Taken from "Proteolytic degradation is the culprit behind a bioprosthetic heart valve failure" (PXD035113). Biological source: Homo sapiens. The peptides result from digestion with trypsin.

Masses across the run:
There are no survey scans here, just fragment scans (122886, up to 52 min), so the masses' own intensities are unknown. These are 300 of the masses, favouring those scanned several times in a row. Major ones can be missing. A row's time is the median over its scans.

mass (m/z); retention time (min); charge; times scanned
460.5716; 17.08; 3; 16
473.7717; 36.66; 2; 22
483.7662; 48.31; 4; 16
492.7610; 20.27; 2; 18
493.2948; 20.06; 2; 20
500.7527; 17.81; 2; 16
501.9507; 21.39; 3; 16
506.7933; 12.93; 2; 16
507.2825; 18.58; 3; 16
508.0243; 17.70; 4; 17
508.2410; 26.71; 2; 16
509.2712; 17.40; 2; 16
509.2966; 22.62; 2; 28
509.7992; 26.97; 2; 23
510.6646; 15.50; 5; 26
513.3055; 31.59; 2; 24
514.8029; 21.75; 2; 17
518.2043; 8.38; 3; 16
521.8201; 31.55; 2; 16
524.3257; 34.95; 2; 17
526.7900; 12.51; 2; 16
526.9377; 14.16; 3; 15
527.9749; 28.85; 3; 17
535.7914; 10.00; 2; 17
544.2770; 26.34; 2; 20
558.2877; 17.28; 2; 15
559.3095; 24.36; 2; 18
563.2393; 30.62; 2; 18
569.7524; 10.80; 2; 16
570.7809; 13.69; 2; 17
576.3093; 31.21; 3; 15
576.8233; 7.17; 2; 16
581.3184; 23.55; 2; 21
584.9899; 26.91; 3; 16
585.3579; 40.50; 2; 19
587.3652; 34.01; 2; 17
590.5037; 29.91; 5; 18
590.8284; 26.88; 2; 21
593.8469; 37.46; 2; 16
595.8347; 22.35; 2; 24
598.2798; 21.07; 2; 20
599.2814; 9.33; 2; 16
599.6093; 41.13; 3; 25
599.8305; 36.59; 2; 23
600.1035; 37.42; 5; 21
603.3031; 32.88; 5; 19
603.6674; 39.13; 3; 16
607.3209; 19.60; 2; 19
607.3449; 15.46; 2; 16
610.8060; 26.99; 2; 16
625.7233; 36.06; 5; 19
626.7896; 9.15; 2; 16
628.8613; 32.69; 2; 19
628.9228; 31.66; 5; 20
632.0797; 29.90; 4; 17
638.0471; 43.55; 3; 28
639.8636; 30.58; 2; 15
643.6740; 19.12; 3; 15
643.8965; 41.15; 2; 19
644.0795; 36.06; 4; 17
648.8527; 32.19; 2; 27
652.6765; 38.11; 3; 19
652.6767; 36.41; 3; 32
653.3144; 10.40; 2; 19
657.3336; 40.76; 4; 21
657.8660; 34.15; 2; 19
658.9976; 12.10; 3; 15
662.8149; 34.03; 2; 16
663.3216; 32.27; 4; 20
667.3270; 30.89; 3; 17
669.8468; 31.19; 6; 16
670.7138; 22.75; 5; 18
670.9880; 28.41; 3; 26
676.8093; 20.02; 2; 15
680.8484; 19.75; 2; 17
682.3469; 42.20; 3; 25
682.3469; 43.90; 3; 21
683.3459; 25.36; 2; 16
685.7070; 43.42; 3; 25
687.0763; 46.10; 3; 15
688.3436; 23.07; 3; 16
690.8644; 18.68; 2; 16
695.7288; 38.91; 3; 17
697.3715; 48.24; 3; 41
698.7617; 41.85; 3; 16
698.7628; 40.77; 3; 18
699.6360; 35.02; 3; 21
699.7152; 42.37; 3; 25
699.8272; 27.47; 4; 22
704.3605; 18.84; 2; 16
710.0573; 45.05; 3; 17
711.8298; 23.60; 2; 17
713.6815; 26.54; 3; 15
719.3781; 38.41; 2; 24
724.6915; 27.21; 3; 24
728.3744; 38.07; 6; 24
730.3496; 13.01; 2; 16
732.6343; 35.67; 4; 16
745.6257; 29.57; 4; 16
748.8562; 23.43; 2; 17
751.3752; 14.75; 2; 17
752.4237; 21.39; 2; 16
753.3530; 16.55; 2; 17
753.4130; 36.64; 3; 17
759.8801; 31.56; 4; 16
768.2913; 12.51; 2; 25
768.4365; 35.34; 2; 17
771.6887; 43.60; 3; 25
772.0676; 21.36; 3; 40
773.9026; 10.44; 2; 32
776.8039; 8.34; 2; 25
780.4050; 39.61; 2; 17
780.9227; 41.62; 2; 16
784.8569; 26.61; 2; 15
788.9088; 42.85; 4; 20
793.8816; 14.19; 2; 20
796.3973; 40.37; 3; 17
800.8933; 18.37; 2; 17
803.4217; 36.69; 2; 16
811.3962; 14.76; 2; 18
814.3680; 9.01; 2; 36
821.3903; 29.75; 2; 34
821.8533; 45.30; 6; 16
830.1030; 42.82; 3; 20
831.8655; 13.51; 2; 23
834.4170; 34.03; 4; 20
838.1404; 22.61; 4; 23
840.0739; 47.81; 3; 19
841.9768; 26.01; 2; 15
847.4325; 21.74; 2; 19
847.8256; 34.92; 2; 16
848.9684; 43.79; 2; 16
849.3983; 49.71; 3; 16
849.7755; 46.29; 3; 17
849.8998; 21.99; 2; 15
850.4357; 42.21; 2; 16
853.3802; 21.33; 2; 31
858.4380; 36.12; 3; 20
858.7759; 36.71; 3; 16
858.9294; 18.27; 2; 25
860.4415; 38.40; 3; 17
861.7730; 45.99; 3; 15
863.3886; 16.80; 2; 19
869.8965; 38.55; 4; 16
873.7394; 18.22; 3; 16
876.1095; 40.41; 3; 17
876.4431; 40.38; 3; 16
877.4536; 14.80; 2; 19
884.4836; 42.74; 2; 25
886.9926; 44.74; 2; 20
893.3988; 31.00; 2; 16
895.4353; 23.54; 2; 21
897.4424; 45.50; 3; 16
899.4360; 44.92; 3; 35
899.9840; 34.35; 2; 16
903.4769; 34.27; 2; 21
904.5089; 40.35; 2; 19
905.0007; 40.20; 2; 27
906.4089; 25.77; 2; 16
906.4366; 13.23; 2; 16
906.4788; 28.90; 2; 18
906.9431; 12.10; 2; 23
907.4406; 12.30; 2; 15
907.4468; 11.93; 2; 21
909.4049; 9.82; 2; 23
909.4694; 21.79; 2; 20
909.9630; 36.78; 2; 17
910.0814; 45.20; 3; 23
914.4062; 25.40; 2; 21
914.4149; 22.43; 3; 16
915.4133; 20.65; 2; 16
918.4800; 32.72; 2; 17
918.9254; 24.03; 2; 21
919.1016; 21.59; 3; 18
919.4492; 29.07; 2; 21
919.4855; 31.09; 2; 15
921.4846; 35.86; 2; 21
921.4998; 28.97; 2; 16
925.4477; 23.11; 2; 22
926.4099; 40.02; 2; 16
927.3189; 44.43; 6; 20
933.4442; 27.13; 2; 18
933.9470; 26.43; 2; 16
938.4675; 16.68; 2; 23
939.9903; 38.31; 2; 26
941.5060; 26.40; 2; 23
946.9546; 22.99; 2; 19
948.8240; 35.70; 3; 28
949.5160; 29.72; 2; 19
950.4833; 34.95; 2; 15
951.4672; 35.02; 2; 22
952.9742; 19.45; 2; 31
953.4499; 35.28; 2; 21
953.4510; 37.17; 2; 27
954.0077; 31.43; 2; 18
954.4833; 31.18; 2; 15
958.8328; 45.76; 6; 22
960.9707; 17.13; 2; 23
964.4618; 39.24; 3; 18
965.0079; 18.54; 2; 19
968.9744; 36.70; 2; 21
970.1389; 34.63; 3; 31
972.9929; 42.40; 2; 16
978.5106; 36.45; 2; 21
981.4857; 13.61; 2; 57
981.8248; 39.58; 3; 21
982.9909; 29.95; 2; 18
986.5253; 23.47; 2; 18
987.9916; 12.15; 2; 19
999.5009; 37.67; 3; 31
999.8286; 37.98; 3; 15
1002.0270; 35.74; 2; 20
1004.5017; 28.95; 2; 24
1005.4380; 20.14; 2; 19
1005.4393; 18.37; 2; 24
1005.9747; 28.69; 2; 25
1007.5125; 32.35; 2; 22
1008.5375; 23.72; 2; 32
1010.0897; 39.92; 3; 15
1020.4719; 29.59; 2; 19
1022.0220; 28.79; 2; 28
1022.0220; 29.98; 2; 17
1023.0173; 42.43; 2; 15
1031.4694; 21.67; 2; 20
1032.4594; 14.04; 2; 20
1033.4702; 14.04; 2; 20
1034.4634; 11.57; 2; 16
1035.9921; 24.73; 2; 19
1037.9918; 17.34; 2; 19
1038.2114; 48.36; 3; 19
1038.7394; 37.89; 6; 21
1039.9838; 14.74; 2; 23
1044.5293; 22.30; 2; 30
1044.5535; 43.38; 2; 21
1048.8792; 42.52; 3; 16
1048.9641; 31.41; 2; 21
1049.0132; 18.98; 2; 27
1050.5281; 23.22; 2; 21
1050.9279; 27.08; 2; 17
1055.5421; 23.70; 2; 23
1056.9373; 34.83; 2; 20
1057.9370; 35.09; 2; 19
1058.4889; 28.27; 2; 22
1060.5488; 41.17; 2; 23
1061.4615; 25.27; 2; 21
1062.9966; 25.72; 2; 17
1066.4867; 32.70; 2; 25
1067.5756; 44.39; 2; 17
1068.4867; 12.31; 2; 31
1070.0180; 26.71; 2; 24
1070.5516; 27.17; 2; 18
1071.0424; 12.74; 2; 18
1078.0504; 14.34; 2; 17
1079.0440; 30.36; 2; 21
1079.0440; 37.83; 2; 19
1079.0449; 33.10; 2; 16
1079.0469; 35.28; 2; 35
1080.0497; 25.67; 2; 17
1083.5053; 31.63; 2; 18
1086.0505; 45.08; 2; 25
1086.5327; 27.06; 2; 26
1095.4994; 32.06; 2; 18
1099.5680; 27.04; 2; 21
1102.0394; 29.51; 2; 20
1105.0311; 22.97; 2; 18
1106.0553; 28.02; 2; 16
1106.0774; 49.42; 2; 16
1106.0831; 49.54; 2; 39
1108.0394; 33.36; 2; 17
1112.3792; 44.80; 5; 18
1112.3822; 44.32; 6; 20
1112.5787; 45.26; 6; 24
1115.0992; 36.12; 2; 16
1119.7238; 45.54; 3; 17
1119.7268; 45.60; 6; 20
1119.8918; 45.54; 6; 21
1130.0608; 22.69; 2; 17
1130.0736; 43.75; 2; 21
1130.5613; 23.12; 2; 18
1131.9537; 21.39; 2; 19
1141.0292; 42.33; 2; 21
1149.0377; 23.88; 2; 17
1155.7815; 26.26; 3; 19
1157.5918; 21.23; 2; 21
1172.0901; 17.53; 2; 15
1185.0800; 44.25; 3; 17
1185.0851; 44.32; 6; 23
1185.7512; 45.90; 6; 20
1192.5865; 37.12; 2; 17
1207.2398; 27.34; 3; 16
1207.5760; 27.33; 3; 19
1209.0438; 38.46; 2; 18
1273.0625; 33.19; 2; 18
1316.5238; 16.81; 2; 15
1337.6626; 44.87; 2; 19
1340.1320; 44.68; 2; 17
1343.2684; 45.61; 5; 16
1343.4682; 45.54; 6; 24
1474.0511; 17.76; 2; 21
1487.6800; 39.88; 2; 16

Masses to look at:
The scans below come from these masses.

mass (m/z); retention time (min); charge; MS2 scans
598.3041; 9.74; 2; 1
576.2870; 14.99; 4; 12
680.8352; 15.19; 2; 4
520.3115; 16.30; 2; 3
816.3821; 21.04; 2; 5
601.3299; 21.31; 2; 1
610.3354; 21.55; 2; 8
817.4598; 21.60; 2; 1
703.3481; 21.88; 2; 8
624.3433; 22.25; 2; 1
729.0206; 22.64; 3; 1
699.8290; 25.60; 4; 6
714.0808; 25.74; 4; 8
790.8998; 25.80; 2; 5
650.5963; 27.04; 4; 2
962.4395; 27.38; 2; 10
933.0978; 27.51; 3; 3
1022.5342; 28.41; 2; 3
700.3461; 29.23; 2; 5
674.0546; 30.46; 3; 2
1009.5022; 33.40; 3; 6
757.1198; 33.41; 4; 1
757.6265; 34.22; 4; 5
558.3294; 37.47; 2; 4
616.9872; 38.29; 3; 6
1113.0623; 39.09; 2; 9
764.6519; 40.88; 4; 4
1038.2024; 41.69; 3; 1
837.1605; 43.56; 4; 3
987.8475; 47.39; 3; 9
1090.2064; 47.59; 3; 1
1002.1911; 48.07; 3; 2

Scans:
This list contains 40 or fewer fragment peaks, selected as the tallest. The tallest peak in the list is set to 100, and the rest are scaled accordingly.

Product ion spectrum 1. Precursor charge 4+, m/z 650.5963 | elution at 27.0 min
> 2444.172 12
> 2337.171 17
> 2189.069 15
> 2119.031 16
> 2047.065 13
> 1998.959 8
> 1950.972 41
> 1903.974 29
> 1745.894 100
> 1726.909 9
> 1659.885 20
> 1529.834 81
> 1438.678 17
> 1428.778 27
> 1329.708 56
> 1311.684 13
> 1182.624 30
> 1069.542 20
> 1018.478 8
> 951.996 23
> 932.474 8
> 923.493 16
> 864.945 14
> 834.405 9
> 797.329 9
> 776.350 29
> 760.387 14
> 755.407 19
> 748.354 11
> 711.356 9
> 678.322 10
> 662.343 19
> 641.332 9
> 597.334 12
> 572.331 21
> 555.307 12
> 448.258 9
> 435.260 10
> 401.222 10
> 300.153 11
Fragment ions: 572.331: y4, 1069.542: y8, 1182.624: y9 +L, 1329.708: y10 +F, 1428.778: y11 +V, 1529.834: y12 +T, 1745.894: y14 +SE, 597.334: b6, 755.407: b8 +TG, 555.307: y4-NH3, 1311.684: y10-H2O, 864.945: y14-NH3 2+, 923.493: b10-H2O
Best candidate: NGKPVTTGVSETVFLPREDHLFR
Assignment confidence: 90%

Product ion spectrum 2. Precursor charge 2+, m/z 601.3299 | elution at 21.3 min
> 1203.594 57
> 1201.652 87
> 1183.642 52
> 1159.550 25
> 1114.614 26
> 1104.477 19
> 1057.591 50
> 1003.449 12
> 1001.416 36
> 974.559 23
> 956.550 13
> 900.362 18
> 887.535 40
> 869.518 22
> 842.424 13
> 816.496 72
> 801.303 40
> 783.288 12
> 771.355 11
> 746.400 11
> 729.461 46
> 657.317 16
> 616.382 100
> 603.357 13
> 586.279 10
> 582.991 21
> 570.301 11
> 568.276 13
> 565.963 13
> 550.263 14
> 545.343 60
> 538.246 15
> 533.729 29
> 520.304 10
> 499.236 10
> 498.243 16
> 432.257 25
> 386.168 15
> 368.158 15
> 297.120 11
Fragment ions: 432.257: y4, 545.343: y5 +I, 616.382: y6 +A, 729.461: y7 +L, 816.496: y8 +S, 887.535: y9 +A, 974.559: y10 +S, 1057.591: y11 +T[Dehydrated], 1114.614: y12 +G, 386.168: b5, 586.279: b7 +SL, 657.317: b8 +A, 869.518: y9-H2O, 956.550: y10-H2O, 520.304: y11-H2O 2+, 297.120: b4-H2O, 368.158: b5-H2O, 568.276: b7-H2O, 1201.652: precursor
Best candidate: SGT[Dehydrated]SASLAISGLR
Assignment confidence: 50%
Other possibilities: SGTS[Dehydrated]ASLAISGLR 30%; S[Dehydrated]GTSASLAISGLR 10%
Same sequence; the site is what is uncertain.

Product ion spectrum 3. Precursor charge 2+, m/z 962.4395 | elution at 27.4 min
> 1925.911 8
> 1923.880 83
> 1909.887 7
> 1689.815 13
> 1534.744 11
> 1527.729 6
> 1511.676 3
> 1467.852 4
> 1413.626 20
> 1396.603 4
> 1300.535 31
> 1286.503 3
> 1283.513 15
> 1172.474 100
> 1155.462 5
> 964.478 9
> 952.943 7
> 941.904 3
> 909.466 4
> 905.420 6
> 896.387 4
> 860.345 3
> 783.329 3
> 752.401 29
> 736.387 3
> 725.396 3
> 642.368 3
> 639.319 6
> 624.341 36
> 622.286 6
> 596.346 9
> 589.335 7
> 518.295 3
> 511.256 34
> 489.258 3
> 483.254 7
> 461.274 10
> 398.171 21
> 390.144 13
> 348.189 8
Fragment ions: 390.144: y3 +PC[Carbamidomethyl]N, 860.345: y7, 1172.474: y10 +PSQ, 1300.535: y11 +Q, 1413.626: y12 +L, 398.171: b3 +YAY, 511.256: b4 +L, 624.341: b5 +L, 752.401: b6 +Q, 1534.744: b13, 1155.462: y10-NH3, 1283.513: y11-NH3, 1396.603: y12-NH3, 596.346: a5, 1923.880: precursor, 461.274: AYLL internal, 518.295: YLLQ internal
Best candidate: YAYLLQPSQFHGEPC[Carbamidomethyl]N
Assignment confidence: 90%

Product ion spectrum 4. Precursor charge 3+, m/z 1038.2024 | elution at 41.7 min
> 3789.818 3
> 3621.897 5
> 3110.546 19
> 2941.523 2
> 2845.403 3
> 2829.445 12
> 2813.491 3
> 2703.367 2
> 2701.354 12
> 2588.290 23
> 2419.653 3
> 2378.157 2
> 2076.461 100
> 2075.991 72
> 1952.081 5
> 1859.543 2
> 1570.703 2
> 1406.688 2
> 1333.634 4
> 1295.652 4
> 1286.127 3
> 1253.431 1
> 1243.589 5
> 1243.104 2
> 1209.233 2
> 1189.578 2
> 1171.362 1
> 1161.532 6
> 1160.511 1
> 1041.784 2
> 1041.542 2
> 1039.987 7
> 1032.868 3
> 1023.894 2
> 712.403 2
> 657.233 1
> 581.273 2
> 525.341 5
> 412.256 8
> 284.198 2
Fragment ions: 1161.532: y10, 581.273: y10 2+, 2378.157: y20, 1189.578: y20 2+, 2588.290: y22 +PL, 2701.354: y23 +L, 2829.445: y24 +Q, 284.198: b2 +[Carbamidomethyl]-LL, 412.256: b3 +Q, 525.341: b4 +L, 1952.081: b16, 1243.589: y11-NH3, 1286.127: y22-NH3 2+, 1406.688: y24-NH3 2+
Best candidate: [Carbamidomethyl]-LLQLPLGFLYVHHTYVPAPPC[Carbamidomethyl]TDFTR
Assignment confidence: 35%

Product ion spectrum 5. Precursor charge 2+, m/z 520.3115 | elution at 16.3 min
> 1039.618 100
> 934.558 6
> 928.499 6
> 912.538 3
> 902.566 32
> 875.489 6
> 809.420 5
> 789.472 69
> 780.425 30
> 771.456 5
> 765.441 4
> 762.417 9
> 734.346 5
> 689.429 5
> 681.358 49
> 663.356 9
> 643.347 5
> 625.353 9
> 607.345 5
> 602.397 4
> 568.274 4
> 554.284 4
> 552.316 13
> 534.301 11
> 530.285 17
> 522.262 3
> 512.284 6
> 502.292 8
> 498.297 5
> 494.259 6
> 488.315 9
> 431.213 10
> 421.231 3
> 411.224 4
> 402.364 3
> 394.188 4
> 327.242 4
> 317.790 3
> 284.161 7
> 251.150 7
Fragment ions: 488.315: y4, 789.472: y7 +TSL, 902.566: y8 +I, 251.150: b2 +HI, 552.316: b5 +TSL, 681.358: b6 +E, 780.425: b7 +V, 771.456: y7-H2O, 534.301: b5-H2O, 663.356: b6-H2O, 762.417: b7-H2O, 875.489: b8-H2O, 1039.618: precursor, 431.213: TSLE internal
Best candidate: HITSLEVIK
Assignment confidence: 99%

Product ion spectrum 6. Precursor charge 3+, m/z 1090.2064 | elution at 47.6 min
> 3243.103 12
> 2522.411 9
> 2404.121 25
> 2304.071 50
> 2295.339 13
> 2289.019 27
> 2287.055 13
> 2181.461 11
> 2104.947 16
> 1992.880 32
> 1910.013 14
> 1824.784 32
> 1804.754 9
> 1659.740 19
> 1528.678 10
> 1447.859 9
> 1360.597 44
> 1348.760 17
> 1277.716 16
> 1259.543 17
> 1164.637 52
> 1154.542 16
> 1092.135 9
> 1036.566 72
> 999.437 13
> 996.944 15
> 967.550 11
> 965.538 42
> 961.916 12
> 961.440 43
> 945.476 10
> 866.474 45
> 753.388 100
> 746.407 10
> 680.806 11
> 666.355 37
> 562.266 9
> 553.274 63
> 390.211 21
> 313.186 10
Fragment ions: 390.211: y4, 553.274: y5 +Y, 666.355: y6 +L, 753.388: y7 +S, 866.474: y8 +L, 965.538: y9 +V, 1036.566: y10 +A, 1164.637: y11 +Q, 1277.716: y12 +I, 1348.760: y13 +A, 1910.013: y18, 2104.947: b18, 2304.071: b20 +QA, 1804.754: b15-NH3, 2287.055: b20-NH3, 313.186: AIQ internal, 562.266: PAMYV internal
Best candidate: MTQIM[Oxidation]FETFN[Deamidated]VPAMYVAIQAVLSLYASGR
Assignment confidence: 35%
Other possibilities: M[Oxidation]TQIMFETFNVPAMYVAIQAVLSLYASGR isolated at M+1 30%; M[Oxidation]TQIMFETFN[Deamidated]VPAMYVAIQAVLSLYASGR 10%

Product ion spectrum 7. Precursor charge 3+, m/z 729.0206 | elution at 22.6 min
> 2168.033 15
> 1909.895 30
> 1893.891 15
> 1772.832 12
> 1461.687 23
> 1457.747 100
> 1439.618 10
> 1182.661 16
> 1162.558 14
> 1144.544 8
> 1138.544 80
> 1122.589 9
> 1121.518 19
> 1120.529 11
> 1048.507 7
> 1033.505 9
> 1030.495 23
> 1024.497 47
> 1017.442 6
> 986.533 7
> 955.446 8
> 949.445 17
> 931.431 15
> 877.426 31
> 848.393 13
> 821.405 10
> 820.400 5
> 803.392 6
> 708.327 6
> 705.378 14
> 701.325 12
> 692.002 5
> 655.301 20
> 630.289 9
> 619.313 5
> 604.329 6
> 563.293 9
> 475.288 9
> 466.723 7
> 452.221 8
Fragment ions: 931.431: b8, 877.426: b15-H2O 2+
Best candidate: GDDSEWLKLPVDQKC[Carbamidomethyl]EHK isolated at M+1
Assignment confidence: 35%

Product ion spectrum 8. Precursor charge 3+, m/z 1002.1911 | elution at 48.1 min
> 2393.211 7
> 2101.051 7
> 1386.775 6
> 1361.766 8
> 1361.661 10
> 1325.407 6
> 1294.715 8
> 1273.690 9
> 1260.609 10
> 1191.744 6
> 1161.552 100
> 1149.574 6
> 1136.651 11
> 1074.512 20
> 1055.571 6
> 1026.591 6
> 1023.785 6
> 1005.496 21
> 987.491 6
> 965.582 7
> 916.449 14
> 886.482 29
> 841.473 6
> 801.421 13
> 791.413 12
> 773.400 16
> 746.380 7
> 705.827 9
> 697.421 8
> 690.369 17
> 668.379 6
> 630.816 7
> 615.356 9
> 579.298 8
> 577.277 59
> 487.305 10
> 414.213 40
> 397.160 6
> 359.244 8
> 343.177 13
Fragment ions: 359.244: y3 +ALR, 487.305: y4 +Q, 615.356: y5 +Q, 801.421: y7 +AD, 916.449: y8 +D, 1074.512: y10 +AS, 1161.552: y11 +S, 1260.609: y12 +V, 630.816: y12 2+, 1361.661: y13 +T, 2101.051: y19, 343.177: b2 +[Carbamyl]-LW, 414.213: b3 +A, 577.277: b4 +Y, 690.369: b5 +L, 791.413: b6 +T, 1273.690: b10, 1386.775: b11 +L, 1149.574: y21-NH3 2+, 773.400: b6-H2O, 886.482: b7-H2O
Best candidate: [Carbamyl]-LWAYLTIQQLLEQTVSASDADQQALR
Assignment confidence: 90%

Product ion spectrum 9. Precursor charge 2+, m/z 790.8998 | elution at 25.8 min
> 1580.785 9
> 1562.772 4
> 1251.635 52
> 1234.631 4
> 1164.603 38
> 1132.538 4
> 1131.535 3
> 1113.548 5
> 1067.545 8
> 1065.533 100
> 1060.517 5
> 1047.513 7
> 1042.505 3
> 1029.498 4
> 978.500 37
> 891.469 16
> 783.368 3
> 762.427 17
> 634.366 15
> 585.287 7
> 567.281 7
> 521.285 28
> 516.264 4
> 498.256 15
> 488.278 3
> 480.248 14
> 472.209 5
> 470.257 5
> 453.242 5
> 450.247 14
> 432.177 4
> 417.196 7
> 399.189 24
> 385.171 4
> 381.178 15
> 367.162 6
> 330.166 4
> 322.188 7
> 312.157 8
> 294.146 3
Fragment ions: 322.188: y2 +FR, 450.247: y3 +Q, 521.285: y4 +A, 634.366: y5 +L, 762.427: y6 +Q, 891.469: y7 +E, 978.500: y8 +S, 1065.533: y9 +S, 1164.603: y10 +V, 1251.635: y11 +S, 330.166: b3 +ESI, 417.196: b4 +S, 516.264: b5 +V, 1060.517: b10, 1047.513: y9-H2O, 312.157: b3-H2O, 399.189: b4-H2O, 498.256: b5-H2O, 585.287: b6-H2O, 1042.505: b10-H2O, 1113.548: b11-H2O, 1580.785: precursor
Best candidate: ESISVSSEQLAQFR
Assignment confidence: 99%

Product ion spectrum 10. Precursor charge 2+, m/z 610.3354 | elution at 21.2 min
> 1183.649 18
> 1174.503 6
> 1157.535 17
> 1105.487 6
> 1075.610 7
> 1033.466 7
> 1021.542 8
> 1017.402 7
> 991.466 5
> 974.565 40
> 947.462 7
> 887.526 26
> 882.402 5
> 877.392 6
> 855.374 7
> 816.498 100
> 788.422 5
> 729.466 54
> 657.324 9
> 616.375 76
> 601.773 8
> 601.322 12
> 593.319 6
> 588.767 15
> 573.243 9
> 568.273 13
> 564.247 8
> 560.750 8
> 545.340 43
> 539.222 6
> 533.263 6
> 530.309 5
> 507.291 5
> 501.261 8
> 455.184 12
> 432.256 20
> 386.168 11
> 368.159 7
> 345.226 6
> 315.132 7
Fragment ions: 345.226: y3 +GLR, 432.256: y4 +S, 545.340: y5 +I, 616.375: y6 +A, 729.466: y7 +L, 816.498: y8 +S, 887.526: y9 +A, 974.565: y10 +S, 1075.610: y11 +T, 788.422: b9, 315.132: b4-H2O, 386.168: b5-H2O, 657.324: b8-H2O, 601.322: precursor-H2O 2+
Best candidate: SGTSASLAISGLR
Assignment confidence: 99%

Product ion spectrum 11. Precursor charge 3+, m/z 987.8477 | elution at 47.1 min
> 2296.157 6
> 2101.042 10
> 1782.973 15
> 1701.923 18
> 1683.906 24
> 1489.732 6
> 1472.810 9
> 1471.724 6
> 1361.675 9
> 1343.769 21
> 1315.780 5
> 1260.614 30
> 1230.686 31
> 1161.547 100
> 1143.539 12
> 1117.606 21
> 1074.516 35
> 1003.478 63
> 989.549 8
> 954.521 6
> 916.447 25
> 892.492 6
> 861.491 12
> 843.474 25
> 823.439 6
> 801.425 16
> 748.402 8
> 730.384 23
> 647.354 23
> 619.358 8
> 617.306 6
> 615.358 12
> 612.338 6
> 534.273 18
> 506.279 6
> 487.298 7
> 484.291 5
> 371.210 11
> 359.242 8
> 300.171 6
Compared with scan 8, the neutral mass is about 43.03 Da lighter. Shared peaks include scan 8's y5, y7, y8, y10, y11, y12, y13 and y19. Moved by the same mass: that scan's b5 to 647.354, b10 to 1230.686, b11 to 1343.769.
Fragment ions: 359.242: y3 +ALR, 487.298: y4 +Q, 615.358: y5 +Q, 730.384: y6 +D, 801.425: y7 +A, 916.447: y8 +D, 1003.478: y9 +S, 1074.516: y10 +A, 1161.547: y11 +S, 1260.614: y12 +V, 1361.675: y13 +T, 1489.732: y14 +Q, 2101.042: y19, 300.171: b2 +LW, 371.210: b3 +A, 534.273: b4 +Y, 647.354: b5 +L, 748.402: b6 +T, 861.491: b7 +I, 989.549: b8 +Q, 1117.606: b9 +Q, 1230.686: b10 +L, 1343.769: b11 +L, 1472.810: b12 +E, 1701.923: b14 +QT, 1143.539: y11-H2O, 1471.724: y14-H2O, 843.474: b7-H2O, 1683.906: b14-H2O, 1782.973: b15-H2O, 506.279: a4, 619.358: a5, 1315.780: a11
Best candidate: LWAYLTIQQLLEQTVSASDADQQALR
Assignment confidence: 99%

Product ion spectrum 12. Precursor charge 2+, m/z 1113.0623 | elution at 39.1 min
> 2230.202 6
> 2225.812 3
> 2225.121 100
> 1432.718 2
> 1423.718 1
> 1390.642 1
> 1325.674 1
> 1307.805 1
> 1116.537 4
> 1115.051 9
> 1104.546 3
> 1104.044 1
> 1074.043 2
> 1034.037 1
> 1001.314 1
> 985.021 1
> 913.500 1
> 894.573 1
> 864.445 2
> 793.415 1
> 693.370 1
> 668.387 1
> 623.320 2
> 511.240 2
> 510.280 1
Fragment ions: 1432.718: y13, 1034.037: y19 2+, 623.320: b6, 793.415: b8 +GL, 864.445: b9 +A, 1104.044: precursor-H2O 2+, 1104.546: precursor-NH3 2+, 2225.121: precursor
Best candidate: GTHVDLGLASANVDFAFSLYK
Assignment confidence: 60%

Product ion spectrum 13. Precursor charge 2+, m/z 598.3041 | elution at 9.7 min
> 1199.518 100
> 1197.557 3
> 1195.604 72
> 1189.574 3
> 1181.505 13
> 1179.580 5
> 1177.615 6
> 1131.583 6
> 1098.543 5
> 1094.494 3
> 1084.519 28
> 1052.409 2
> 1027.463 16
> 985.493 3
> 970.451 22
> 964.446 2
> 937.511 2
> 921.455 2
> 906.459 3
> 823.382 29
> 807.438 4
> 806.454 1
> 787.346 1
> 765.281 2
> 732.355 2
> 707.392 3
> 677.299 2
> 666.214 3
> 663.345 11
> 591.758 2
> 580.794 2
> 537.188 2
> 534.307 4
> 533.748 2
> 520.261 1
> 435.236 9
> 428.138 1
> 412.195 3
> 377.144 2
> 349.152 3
Fragment ions: 823.382: y7, 412.195: y7 2+, 970.451: y8 +F, 1098.543: y9 +K, 520.261: b4, 985.493: b9-CH4SO, 1195.604: precursor
Best candidate: PKFM[Oxidation]ETVAEK
Assignment confidence: 60%

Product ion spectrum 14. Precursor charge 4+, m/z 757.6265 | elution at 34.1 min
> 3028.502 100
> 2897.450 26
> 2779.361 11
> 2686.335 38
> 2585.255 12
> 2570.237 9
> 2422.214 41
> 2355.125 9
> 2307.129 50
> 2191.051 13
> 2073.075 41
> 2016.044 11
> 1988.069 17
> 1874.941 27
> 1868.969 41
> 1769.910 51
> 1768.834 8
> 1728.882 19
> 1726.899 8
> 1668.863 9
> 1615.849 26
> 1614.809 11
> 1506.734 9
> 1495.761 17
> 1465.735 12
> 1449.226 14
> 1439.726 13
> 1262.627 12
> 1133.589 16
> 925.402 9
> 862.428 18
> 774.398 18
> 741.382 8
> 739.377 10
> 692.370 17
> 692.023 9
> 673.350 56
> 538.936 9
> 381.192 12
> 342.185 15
Fragment ions: 673.350: y6, 774.398: y7 +T, 1133.589: y10 +PVY, 739.377: y13 2+ +TDK, 1614.809: y14 +H, 538.936: y14 3+, 1874.941: y16 +FI, 1988.069: y17 +L, 2307.129: y20 +N[Deamidated]GF, 2422.214: y21 +D, 2585.255: y22 +Y, 862.428: y22 3+, 2686.335: y23 +T, 342.185: b3 +MPI, 2355.125: b20, 1439.726: y25-H2O 2+
Best candidate: MPITYDN[Deamidated]GFLFIHTDKPVYTPDQSVK
Assignment confidence: 75%

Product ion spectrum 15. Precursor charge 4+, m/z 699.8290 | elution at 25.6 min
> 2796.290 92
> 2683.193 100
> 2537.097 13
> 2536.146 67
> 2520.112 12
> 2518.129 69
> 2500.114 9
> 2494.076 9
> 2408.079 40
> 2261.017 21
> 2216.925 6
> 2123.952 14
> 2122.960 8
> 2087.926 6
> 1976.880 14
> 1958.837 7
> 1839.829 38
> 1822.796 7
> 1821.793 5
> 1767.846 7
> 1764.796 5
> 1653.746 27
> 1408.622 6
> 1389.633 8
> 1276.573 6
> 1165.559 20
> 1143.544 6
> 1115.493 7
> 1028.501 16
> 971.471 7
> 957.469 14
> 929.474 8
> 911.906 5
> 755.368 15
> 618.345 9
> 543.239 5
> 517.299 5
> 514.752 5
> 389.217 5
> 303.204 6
Fragment ions: 303.204: y3 +GVK, 517.299: y5 +VD, 618.345: y6 +T, 971.471: y9 +SEH, 1028.501: y10 +G, 514.752: y10 2+, 1165.559: y11 +H, 1408.622: y13 +NE, 1653.746: y16 +GST, 1839.829: y17 +W, 1976.880: y18 +H, 2123.952: y19 +F, 2261.017: y20 +H, 2408.079: y21 +F, 2536.146: y22 +Q, 2683.193: y23 +F, 389.217: b3 +LFQ, 957.469: b7, 1143.544: b8 +W, 2494.076: b21, 1276.573: y12-H2O, 1821.793: y17-H2O, 1822.796: y17-NH3, 911.906: y17-NH3 2+, 2518.129: y22-H2O, 929.474: a7, 2796.290: precursor
Best candidate: LFQFHFHWGSTNEHGSEHTVDGVK
Assignment confidence: 99%

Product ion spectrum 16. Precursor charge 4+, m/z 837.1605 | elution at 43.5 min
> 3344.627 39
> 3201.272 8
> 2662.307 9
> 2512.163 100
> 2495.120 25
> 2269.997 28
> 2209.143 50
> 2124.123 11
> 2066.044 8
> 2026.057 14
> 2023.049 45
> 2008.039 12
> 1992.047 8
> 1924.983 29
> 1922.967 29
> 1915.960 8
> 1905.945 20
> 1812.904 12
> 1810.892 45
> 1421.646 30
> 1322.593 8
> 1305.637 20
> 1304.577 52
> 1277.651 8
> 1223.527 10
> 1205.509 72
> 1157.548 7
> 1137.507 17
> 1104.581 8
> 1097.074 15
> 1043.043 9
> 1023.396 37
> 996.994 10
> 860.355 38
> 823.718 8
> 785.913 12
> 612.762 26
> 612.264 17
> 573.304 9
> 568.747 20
Fragment ions: 573.304: y5, 1924.983: y16, 860.355: b7, 1023.396: b8 +Y, 568.747: b9 2+ +L, 1223.527: b10 +S, 612.264: b10 2+, 1322.593: b11 +V, 1421.646: b12 +V, 1097.074: y19-NH3 2+, 1205.509: b10-H2O, 1304.577: b11-H2O
Best candidate: RMPC[Carbamidomethyl]AEDYLSVVLNQLC[Carbamidomethyl]VLH[Oxidation]EKTPVSDR
Assignment confidence: 30%
Other possibilities: RMPC[Carbamidomethyl]AEDYLSVVLNQLC[Carbamidomethyl]VLHEKTP[Oxidation]VSDR 5%
Same sequence; the site is what is uncertain.

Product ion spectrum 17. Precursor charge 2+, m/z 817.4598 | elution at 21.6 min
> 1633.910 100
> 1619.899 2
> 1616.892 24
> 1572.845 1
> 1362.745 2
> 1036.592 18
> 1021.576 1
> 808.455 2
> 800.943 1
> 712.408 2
Fragment ions: 1036.592: y9, 1362.745: b12, 712.408: y6-NH3, 808.455: precursor-H2O 2+, 1633.910: precursor
Best candidate: QQILDGLHLTSRPR
Assignment confidence: 60%

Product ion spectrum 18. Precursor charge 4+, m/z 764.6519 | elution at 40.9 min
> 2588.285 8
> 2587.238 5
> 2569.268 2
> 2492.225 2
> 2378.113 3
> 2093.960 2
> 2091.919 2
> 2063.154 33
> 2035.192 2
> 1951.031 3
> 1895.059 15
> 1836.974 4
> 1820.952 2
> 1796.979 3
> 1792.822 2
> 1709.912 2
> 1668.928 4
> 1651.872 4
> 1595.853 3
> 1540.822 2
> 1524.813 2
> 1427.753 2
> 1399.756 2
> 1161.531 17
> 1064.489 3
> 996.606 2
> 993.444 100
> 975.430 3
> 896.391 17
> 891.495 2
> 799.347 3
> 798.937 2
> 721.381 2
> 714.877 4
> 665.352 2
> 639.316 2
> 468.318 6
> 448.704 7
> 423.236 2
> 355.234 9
Fragment ions: 423.236: y3 +FTR, 639.316: y5 +TD, 799.347: y6 +C[Carbamidomethyl], 896.391: y7 +P, 448.704: y7 2+, 993.444: y8 +P, 1064.489: y9 +A, 1161.531: y10 +P, 2378.113: y20, 2588.285: y22 +PL, 355.234: b3 +LLQ, 468.318: b4 +L, 1895.059: b16, 2063.154: b18 +PA, 975.430: y8-H2O
Best candidate: LLQLPLGFLYVHHTYVPAPPC[Carbamidomethyl]TDFTR
Assignment confidence: 90%

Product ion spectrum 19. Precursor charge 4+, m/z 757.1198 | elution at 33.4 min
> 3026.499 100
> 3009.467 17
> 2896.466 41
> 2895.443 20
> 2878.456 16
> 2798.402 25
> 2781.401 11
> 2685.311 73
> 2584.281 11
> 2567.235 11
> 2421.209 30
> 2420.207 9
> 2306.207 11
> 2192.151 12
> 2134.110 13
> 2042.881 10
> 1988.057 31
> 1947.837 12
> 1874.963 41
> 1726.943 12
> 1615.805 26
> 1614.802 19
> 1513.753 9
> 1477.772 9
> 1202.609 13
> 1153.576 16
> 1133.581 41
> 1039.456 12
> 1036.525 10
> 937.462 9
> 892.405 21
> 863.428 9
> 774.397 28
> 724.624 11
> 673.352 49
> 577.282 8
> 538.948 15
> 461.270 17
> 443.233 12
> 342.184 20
Fragment ions: no assignments
Best candidate: none found

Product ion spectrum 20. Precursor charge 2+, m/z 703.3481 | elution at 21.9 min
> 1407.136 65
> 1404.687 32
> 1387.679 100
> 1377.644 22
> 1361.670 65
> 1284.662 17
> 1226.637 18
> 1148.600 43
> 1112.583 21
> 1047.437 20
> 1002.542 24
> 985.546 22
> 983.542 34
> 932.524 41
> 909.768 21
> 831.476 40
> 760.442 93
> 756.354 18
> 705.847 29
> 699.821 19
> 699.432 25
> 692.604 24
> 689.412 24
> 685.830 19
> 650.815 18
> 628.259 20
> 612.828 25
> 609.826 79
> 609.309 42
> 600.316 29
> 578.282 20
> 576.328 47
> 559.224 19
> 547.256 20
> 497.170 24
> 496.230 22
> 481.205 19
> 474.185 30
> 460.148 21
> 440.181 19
Fragment ions: 576.328: y5, 689.412: y6 +L, 760.442: y7 +A, 831.476: y8 +A, 932.524: y9 +T, 609.309: y12 2+ +SES[Dehydrated], 474.185: b5, 1047.437: b11, 983.542: y10-H2O, 1112.583: y11-H2O, 600.316: y12-H2O 2+, 628.259: b7-H2O
Best candidate: STSES[Dehydrated]TAALGC[Carbamidomethyl]LVK
Assignment confidence: 30%
Other possibilities: STS[Dehydrated]ESTAALGC[Carbamidomethyl]LVK 25%; ST[Dehydrated]SESTAALGC[Carbamidomethyl]LVK 15%; S[Dehydrated]TSESTAALGC[Carbamidomethyl]LVK 10%
Same sequence; the site is what is uncertain.

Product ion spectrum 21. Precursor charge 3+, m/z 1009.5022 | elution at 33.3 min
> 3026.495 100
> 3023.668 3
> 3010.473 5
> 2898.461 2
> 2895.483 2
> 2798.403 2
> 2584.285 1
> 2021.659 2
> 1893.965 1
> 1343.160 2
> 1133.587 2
Fragment ions: 1133.587: y10, 2584.285: y22, 1343.160: y23 2+ +T, 2798.403: y24 +I, 2895.483: y25 +P, 3026.495: precursor
Best candidate: MPITYDNGFLFIHTDKPVYTPDQSVK
Assignment confidence: 60%

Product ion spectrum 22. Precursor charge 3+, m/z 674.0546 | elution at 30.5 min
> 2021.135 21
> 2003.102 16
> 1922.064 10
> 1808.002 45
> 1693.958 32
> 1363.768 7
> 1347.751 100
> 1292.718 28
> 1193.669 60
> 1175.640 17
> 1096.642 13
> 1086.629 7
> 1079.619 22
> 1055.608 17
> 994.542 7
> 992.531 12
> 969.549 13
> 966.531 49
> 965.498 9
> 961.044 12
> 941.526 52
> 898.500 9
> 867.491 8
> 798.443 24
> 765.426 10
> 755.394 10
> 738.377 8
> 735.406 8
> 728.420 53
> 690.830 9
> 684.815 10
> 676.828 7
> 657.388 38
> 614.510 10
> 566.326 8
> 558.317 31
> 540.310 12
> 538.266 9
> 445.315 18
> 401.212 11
Fragment ions: 558.317: y4, 657.388: y5 +V, 728.420: y6 +A, 941.526: y8 +NV, 1808.002: y17, 961.044: y18 2+ +L, 798.443: b8, 966.531: b10 +PA, 1079.619: b11 +I, 540.310: b11 2+, 1193.669: b12 +N, 1292.718: b13 +V, 1363.768: b14 +A, 1175.640: b12-H2O, 566.326: PAINVA internal
Best candidate: VLDAVRGSPAINVAVHVFR
Assignment confidence: 99%

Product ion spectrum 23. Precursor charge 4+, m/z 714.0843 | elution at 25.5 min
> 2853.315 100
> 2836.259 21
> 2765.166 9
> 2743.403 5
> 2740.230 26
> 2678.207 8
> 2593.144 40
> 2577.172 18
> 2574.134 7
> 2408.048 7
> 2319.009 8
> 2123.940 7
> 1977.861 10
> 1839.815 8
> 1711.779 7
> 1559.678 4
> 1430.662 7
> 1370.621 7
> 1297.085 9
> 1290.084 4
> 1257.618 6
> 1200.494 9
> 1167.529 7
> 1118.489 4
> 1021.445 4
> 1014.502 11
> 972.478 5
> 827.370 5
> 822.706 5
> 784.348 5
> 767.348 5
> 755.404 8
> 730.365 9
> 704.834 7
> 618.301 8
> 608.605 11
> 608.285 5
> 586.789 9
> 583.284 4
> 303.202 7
Fragment ions: 303.202: y3 +GVK, 755.404: y7, 583.284: y11 2+, 704.834: y13 2+ +NE, 827.370: y16 2+ +GST, 1839.815: y17 +W, 2123.940: y19 +FH, 2593.144: y22 +QFH[Carbamidomethyl], 1297.085: y22 2+, 2740.230: y23 +F, 1370.621: y23 2+, 730.365: b5, 1014.502: b7 +FH, 1257.618: b9 +WG, 1118.489: b18 2+, 2319.009: b19-H2O, 2853.315: precursor
Best candidate: LFQFH[Carbamidomethyl]FHWGSTNEHGSEHTVDGVK
Assignment confidence: 30%

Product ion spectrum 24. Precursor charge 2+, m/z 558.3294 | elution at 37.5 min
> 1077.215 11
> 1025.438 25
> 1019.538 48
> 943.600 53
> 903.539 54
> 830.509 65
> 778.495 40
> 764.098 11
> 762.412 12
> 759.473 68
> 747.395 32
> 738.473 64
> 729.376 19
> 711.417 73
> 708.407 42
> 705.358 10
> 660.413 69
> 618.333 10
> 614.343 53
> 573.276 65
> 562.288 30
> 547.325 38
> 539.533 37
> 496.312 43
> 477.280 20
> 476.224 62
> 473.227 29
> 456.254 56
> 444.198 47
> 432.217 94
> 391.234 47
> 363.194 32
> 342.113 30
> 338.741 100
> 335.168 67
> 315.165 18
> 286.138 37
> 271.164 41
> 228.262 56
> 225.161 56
Fragment ions: 391.234: y3 +LMK, 547.325: y5 +GV, 660.413: y6 +I, 759.473: y7 +V, 830.509: y8 +A, 943.600: y9 +L, 286.138: b3 +DGL, 456.254: b5 +AV
Best candidate: DGLAVIGVLMK
Assignment confidence: 99%

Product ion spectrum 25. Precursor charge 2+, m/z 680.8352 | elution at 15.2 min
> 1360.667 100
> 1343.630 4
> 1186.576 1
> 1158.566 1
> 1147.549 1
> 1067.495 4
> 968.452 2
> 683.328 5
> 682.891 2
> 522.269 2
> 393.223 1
Fragment ions: 393.223: y3 +FAR, 522.269: y4 +E, 968.452: b7, 1186.576: b9 +FA, 1067.495: y8-NH3, 1360.667: precursor
Best candidate: YIYNREEFAR
Assignment confidence: 90%

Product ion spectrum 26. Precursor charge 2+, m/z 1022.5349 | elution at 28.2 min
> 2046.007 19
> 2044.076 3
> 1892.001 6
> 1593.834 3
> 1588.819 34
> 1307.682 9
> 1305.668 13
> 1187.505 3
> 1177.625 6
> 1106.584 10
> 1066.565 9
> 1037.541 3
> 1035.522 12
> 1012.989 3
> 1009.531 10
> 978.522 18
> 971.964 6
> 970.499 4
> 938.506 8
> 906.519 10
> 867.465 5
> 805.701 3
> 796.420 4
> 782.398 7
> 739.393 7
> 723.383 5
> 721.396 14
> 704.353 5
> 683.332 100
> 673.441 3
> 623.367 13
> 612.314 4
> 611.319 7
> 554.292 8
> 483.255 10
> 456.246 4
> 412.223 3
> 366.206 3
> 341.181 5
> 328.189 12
Fragment ions: 683.332: y6, 782.398: y7 +V, 978.522: y9 +PV, 1035.522: y10 +G, 1106.584: y11 +A, 1177.625: y12 +A, 1305.668: y14 +GA, 1588.819: y17 +PSV, 328.189: b3 +[Formyl]-TVV, 456.246: b4 +Q, 739.393: b7 +PSV, 796.420: b8 +G, 867.465: b9 +A, 938.506: b10 +A, 1009.531: b11 +A, 1066.565: b12 +G, 721.396: b7-H2O, 2044.076: precursor, 341.181: PSVG internal, 412.223: VQPS internal, 483.255: PSVGAA internal
Best candidate: [Formyl]-TVVQPSVGAAAGPVVPPC[Carbamidomethyl]PGR
Assignment confidence: 85%

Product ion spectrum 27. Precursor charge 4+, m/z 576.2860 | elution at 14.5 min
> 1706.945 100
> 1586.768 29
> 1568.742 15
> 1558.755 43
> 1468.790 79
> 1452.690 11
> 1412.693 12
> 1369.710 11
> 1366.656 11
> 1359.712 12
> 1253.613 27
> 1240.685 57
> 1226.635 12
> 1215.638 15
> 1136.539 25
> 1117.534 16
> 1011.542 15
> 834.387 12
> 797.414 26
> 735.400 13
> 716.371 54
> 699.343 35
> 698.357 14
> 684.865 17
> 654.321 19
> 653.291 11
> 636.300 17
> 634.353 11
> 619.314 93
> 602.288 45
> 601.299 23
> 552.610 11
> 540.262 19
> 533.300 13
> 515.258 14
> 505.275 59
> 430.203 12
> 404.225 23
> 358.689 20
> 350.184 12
Fragment ions: 404.225: y4, 505.275: y5 +T, 619.314: y6 +N, 716.371: y7 +P, 358.689: y7 2+, 1586.768: b13, 602.288: y6-NH3, 698.357: y7-H2O, 699.343: y7-NH3, 1568.742: b13-H2O
Best candidate: FWKDN[Deamidated]LQHKDSSVPNTGTAR
Assignment confidence: 30%
Other possibilities: FWKDNLQ[Deamidated]HKDSSVPNTGTAR 15%
Same sequence; the site is what is uncertain.

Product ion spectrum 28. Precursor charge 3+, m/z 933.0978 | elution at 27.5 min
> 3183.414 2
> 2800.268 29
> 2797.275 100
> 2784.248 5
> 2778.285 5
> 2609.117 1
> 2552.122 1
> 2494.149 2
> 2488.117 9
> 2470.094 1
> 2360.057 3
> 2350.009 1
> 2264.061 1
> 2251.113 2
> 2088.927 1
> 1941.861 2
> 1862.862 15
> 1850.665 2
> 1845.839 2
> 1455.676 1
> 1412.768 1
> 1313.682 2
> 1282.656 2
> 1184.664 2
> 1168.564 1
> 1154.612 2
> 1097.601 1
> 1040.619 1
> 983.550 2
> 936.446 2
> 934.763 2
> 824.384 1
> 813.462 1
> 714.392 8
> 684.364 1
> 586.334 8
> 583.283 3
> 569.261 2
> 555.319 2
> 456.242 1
Fragment ions: 583.283: y11 2+, 2552.122: b22, 2797.275: precursor
Best candidate: LFQFHFHWGSTN[Deamidated]EHGSEHTVDGVK
Assignment confidence: 35%
Other possibilities: LFQ[Deamidated]FHFHWGSTNEHGSEHTVDGVK 10%; LFQFHFHWGSTNEHGSEHTVDGVK isolated at M+1 5%

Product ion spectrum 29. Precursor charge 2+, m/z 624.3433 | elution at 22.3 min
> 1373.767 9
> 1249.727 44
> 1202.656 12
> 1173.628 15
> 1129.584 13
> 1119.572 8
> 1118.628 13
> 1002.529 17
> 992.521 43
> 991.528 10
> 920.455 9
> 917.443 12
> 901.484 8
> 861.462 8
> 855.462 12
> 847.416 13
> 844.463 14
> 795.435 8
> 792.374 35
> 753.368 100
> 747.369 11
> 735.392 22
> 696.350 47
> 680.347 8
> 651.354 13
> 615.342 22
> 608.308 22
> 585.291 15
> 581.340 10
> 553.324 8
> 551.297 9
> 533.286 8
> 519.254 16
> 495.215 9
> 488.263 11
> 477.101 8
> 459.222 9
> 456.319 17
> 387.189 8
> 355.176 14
Fragment ions: 456.319: y4, 844.463: y7 +DIC[Carbamidomethyl], 991.528: y8 +F, 519.254: b4, 792.374: b6 +IC[Carbamidomethyl], 551.297: b9 2+ +PLV, 615.342: precursor-H2O 2+
Best candidate: K[Carbamidomethyl]AFDIC[Carbamidomethyl]PLVK
Assignment confidence: 50%
Other possibilities: [Carbamidomethyl]-KAFDIC[Carbamidomethyl]PLVK 15%; KAFD[Carbamidomethyl]IC[Carbamidomethyl]PLVK 5%
Same sequence; the site is what is uncertain.

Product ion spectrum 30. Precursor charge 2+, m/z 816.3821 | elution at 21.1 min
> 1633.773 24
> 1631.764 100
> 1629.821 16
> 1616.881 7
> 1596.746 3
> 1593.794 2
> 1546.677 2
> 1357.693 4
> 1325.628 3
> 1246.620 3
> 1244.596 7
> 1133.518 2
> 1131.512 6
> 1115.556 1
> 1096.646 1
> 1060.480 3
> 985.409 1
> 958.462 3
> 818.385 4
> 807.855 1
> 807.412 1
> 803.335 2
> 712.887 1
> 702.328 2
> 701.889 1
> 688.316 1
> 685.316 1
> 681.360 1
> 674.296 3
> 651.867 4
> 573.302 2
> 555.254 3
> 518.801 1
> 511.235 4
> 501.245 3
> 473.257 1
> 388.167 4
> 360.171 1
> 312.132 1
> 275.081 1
Fragment ions: 511.235: y4, 674.296: y5 +Y, 803.335: y6 +Q[Deamidated], 1060.480: y8 +EK, 1131.512: y9 +A, 1244.596: y10 +L, 1357.693: y11 +L, 275.081: b2 +C[Carbamidomethyl]N, 388.167: b3 +L, 501.245: b4 +L, 958.462: b8, 1325.628: b11 +YGF, 555.254: b5-NH3, 360.171: a3, 473.257: a4, 807.855: precursor-NH3 2+, 1631.764: precursor
Best candidate: C[Carbamidomethyl]NLLAEKQ[Deamidated]YGFC[Carbamidomethyl]K
Assignment confidence: 99%

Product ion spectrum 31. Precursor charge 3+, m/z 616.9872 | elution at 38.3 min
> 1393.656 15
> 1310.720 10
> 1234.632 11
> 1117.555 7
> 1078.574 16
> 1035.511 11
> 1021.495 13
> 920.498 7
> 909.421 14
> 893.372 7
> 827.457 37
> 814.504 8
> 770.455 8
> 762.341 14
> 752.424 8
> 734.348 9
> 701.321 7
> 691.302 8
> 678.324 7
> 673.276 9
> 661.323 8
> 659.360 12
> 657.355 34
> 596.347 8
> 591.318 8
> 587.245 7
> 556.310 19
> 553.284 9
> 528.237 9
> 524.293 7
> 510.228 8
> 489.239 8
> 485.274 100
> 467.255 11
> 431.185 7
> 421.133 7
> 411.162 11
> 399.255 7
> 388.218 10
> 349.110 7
Fragment ions: 388.218: y4, 485.274: y5 +P, 556.310: y6 +A, 657.355: y7 +T, 770.455: y8 +L, 827.457: y9 +G, 528.237: b5, 691.302: b6 +Y, 762.341: b7 +A, 909.421: b8 +F, 467.255: y5-H2O, 752.424: y8-H2O, 411.162: b4-H2O, 510.228: b5-H2O, 734.348: a7
Best candidate: ENNAVYAFLGLTAPPGSK
Assignment confidence: 99%

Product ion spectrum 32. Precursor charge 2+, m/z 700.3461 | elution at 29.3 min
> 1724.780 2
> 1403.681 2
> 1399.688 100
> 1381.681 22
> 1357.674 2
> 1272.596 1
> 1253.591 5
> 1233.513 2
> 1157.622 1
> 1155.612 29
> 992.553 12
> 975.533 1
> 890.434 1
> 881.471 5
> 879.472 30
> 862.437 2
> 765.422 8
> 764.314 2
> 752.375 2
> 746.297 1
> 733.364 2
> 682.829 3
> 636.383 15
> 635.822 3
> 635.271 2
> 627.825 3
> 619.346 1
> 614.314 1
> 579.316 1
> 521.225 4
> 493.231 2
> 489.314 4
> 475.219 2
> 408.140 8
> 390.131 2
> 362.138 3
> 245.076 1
Fragment ions: 489.314: y4, 636.383: y5 +F, 765.422: y6 +E, 879.472: y7 +N, 992.553: y8 +I, 1155.612: y9 +Y, 635.822: y10 2+ +D, 245.076: b2 +ED, 408.140: b3 +Y, 521.225: b4 +I, 635.271: b5 +N, 764.314: b6 +E, 1253.591: b10, 619.346: y5-NH3, 862.437: y7-NH3, 975.533: y8-NH3, 390.131: b3-H2O, 746.297: b6-H2O, 493.231: a4, 1399.688: precursor
Best candidate: EDYINEFSVRK
Assignment confidence: 99%

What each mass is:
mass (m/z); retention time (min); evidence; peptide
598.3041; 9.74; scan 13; PKFM[Oxidation]ETVAEK (uncertain)
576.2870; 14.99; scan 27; FWKDN[Deamidated]LQHKDSSVPNTGTAR (only a guess)
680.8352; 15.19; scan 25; YIYNREEFAR
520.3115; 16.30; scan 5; HITSLEVIK
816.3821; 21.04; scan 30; C[Carbamidomethyl]NLLAEKQ[Deamidated]YGFC[Carbamidomethyl]K
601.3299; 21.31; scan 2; SGT[Dehydrated]SASLAISGLR (site uncertain)
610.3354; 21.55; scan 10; SGTSASLAISGLR
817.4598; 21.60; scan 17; QQILDGLHLTSRPR (uncertain)
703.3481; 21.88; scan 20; STSES[Dehydrated]TAALGC[Carbamidomethyl]LVK (site uncertain)
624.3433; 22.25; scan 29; K[Carbamidomethyl]AFDIC[Carbamidomethyl]PLVK (only a guess)
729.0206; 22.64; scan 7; GDDSEWLKLPVDQKC[Carbamidomethyl]EHK isolated at M+1 (only a guess)
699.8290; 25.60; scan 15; LFQFHFHWGSTNEHGSEHTVDGVK
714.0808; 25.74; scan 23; LFQFH[Carbamidomethyl]FHWGSTNEHGSEHTVDGVK (only a guess)
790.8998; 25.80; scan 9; ESISVSSEQLAQFR
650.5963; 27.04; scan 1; NGKPVTTGVSETVFLPREDHLFR
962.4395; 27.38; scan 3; YAYLLQPSQFHGEPC[Carbamidomethyl]N
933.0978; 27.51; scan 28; LFQFHFHWGSTN[Deamidated]EHGSEHTVDGVK (only a guess)
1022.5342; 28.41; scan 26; [Formyl]-TVVQPSVGAAAGPVVPPC[Carbamidomethyl]PGR
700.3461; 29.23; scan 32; EDYINEFSVRK
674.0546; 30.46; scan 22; VLDAVRGSPAINVAVHVFR
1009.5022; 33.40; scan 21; MPITYDNGFLFIHTDKPVYTPDQSVK (uncertain)
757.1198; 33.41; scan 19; unknown
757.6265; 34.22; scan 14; MPITYDN[Deamidated]GFLFIHTDKPVYTPDQSVK (uncertain)
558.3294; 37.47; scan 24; DGLAVIGVLMK
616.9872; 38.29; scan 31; ENNAVYAFLGLTAPPGSK
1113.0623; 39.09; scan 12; GTHVDLGLASANVDFAFSLYK (uncertain)
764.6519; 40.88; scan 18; LLQLPLGFLYVHHTYVPAPPC[Carbamidomethyl]TDFTR
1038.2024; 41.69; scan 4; [Carbamidomethyl]-LLQLPLGFLYVHHTYVPAPPC[Carbamidomethyl]TDFTR (only a guess)
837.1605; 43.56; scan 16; RMPC[Carbamidomethyl]AEDYLSVVLNQLC[Carbamidomethyl]VLH[Oxidation]EKTPVSDR (only a guess)
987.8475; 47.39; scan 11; LWAYLTIQQLLEQTVSASDADQQALR
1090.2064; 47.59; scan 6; MTQIM[Oxidation]FETFN[Deamidated]VPAMYVAIQAVLSLYASGR (only a guess)
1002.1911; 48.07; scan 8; [Carbamyl]-LWAYLTIQQLLEQTVSASDADQQALR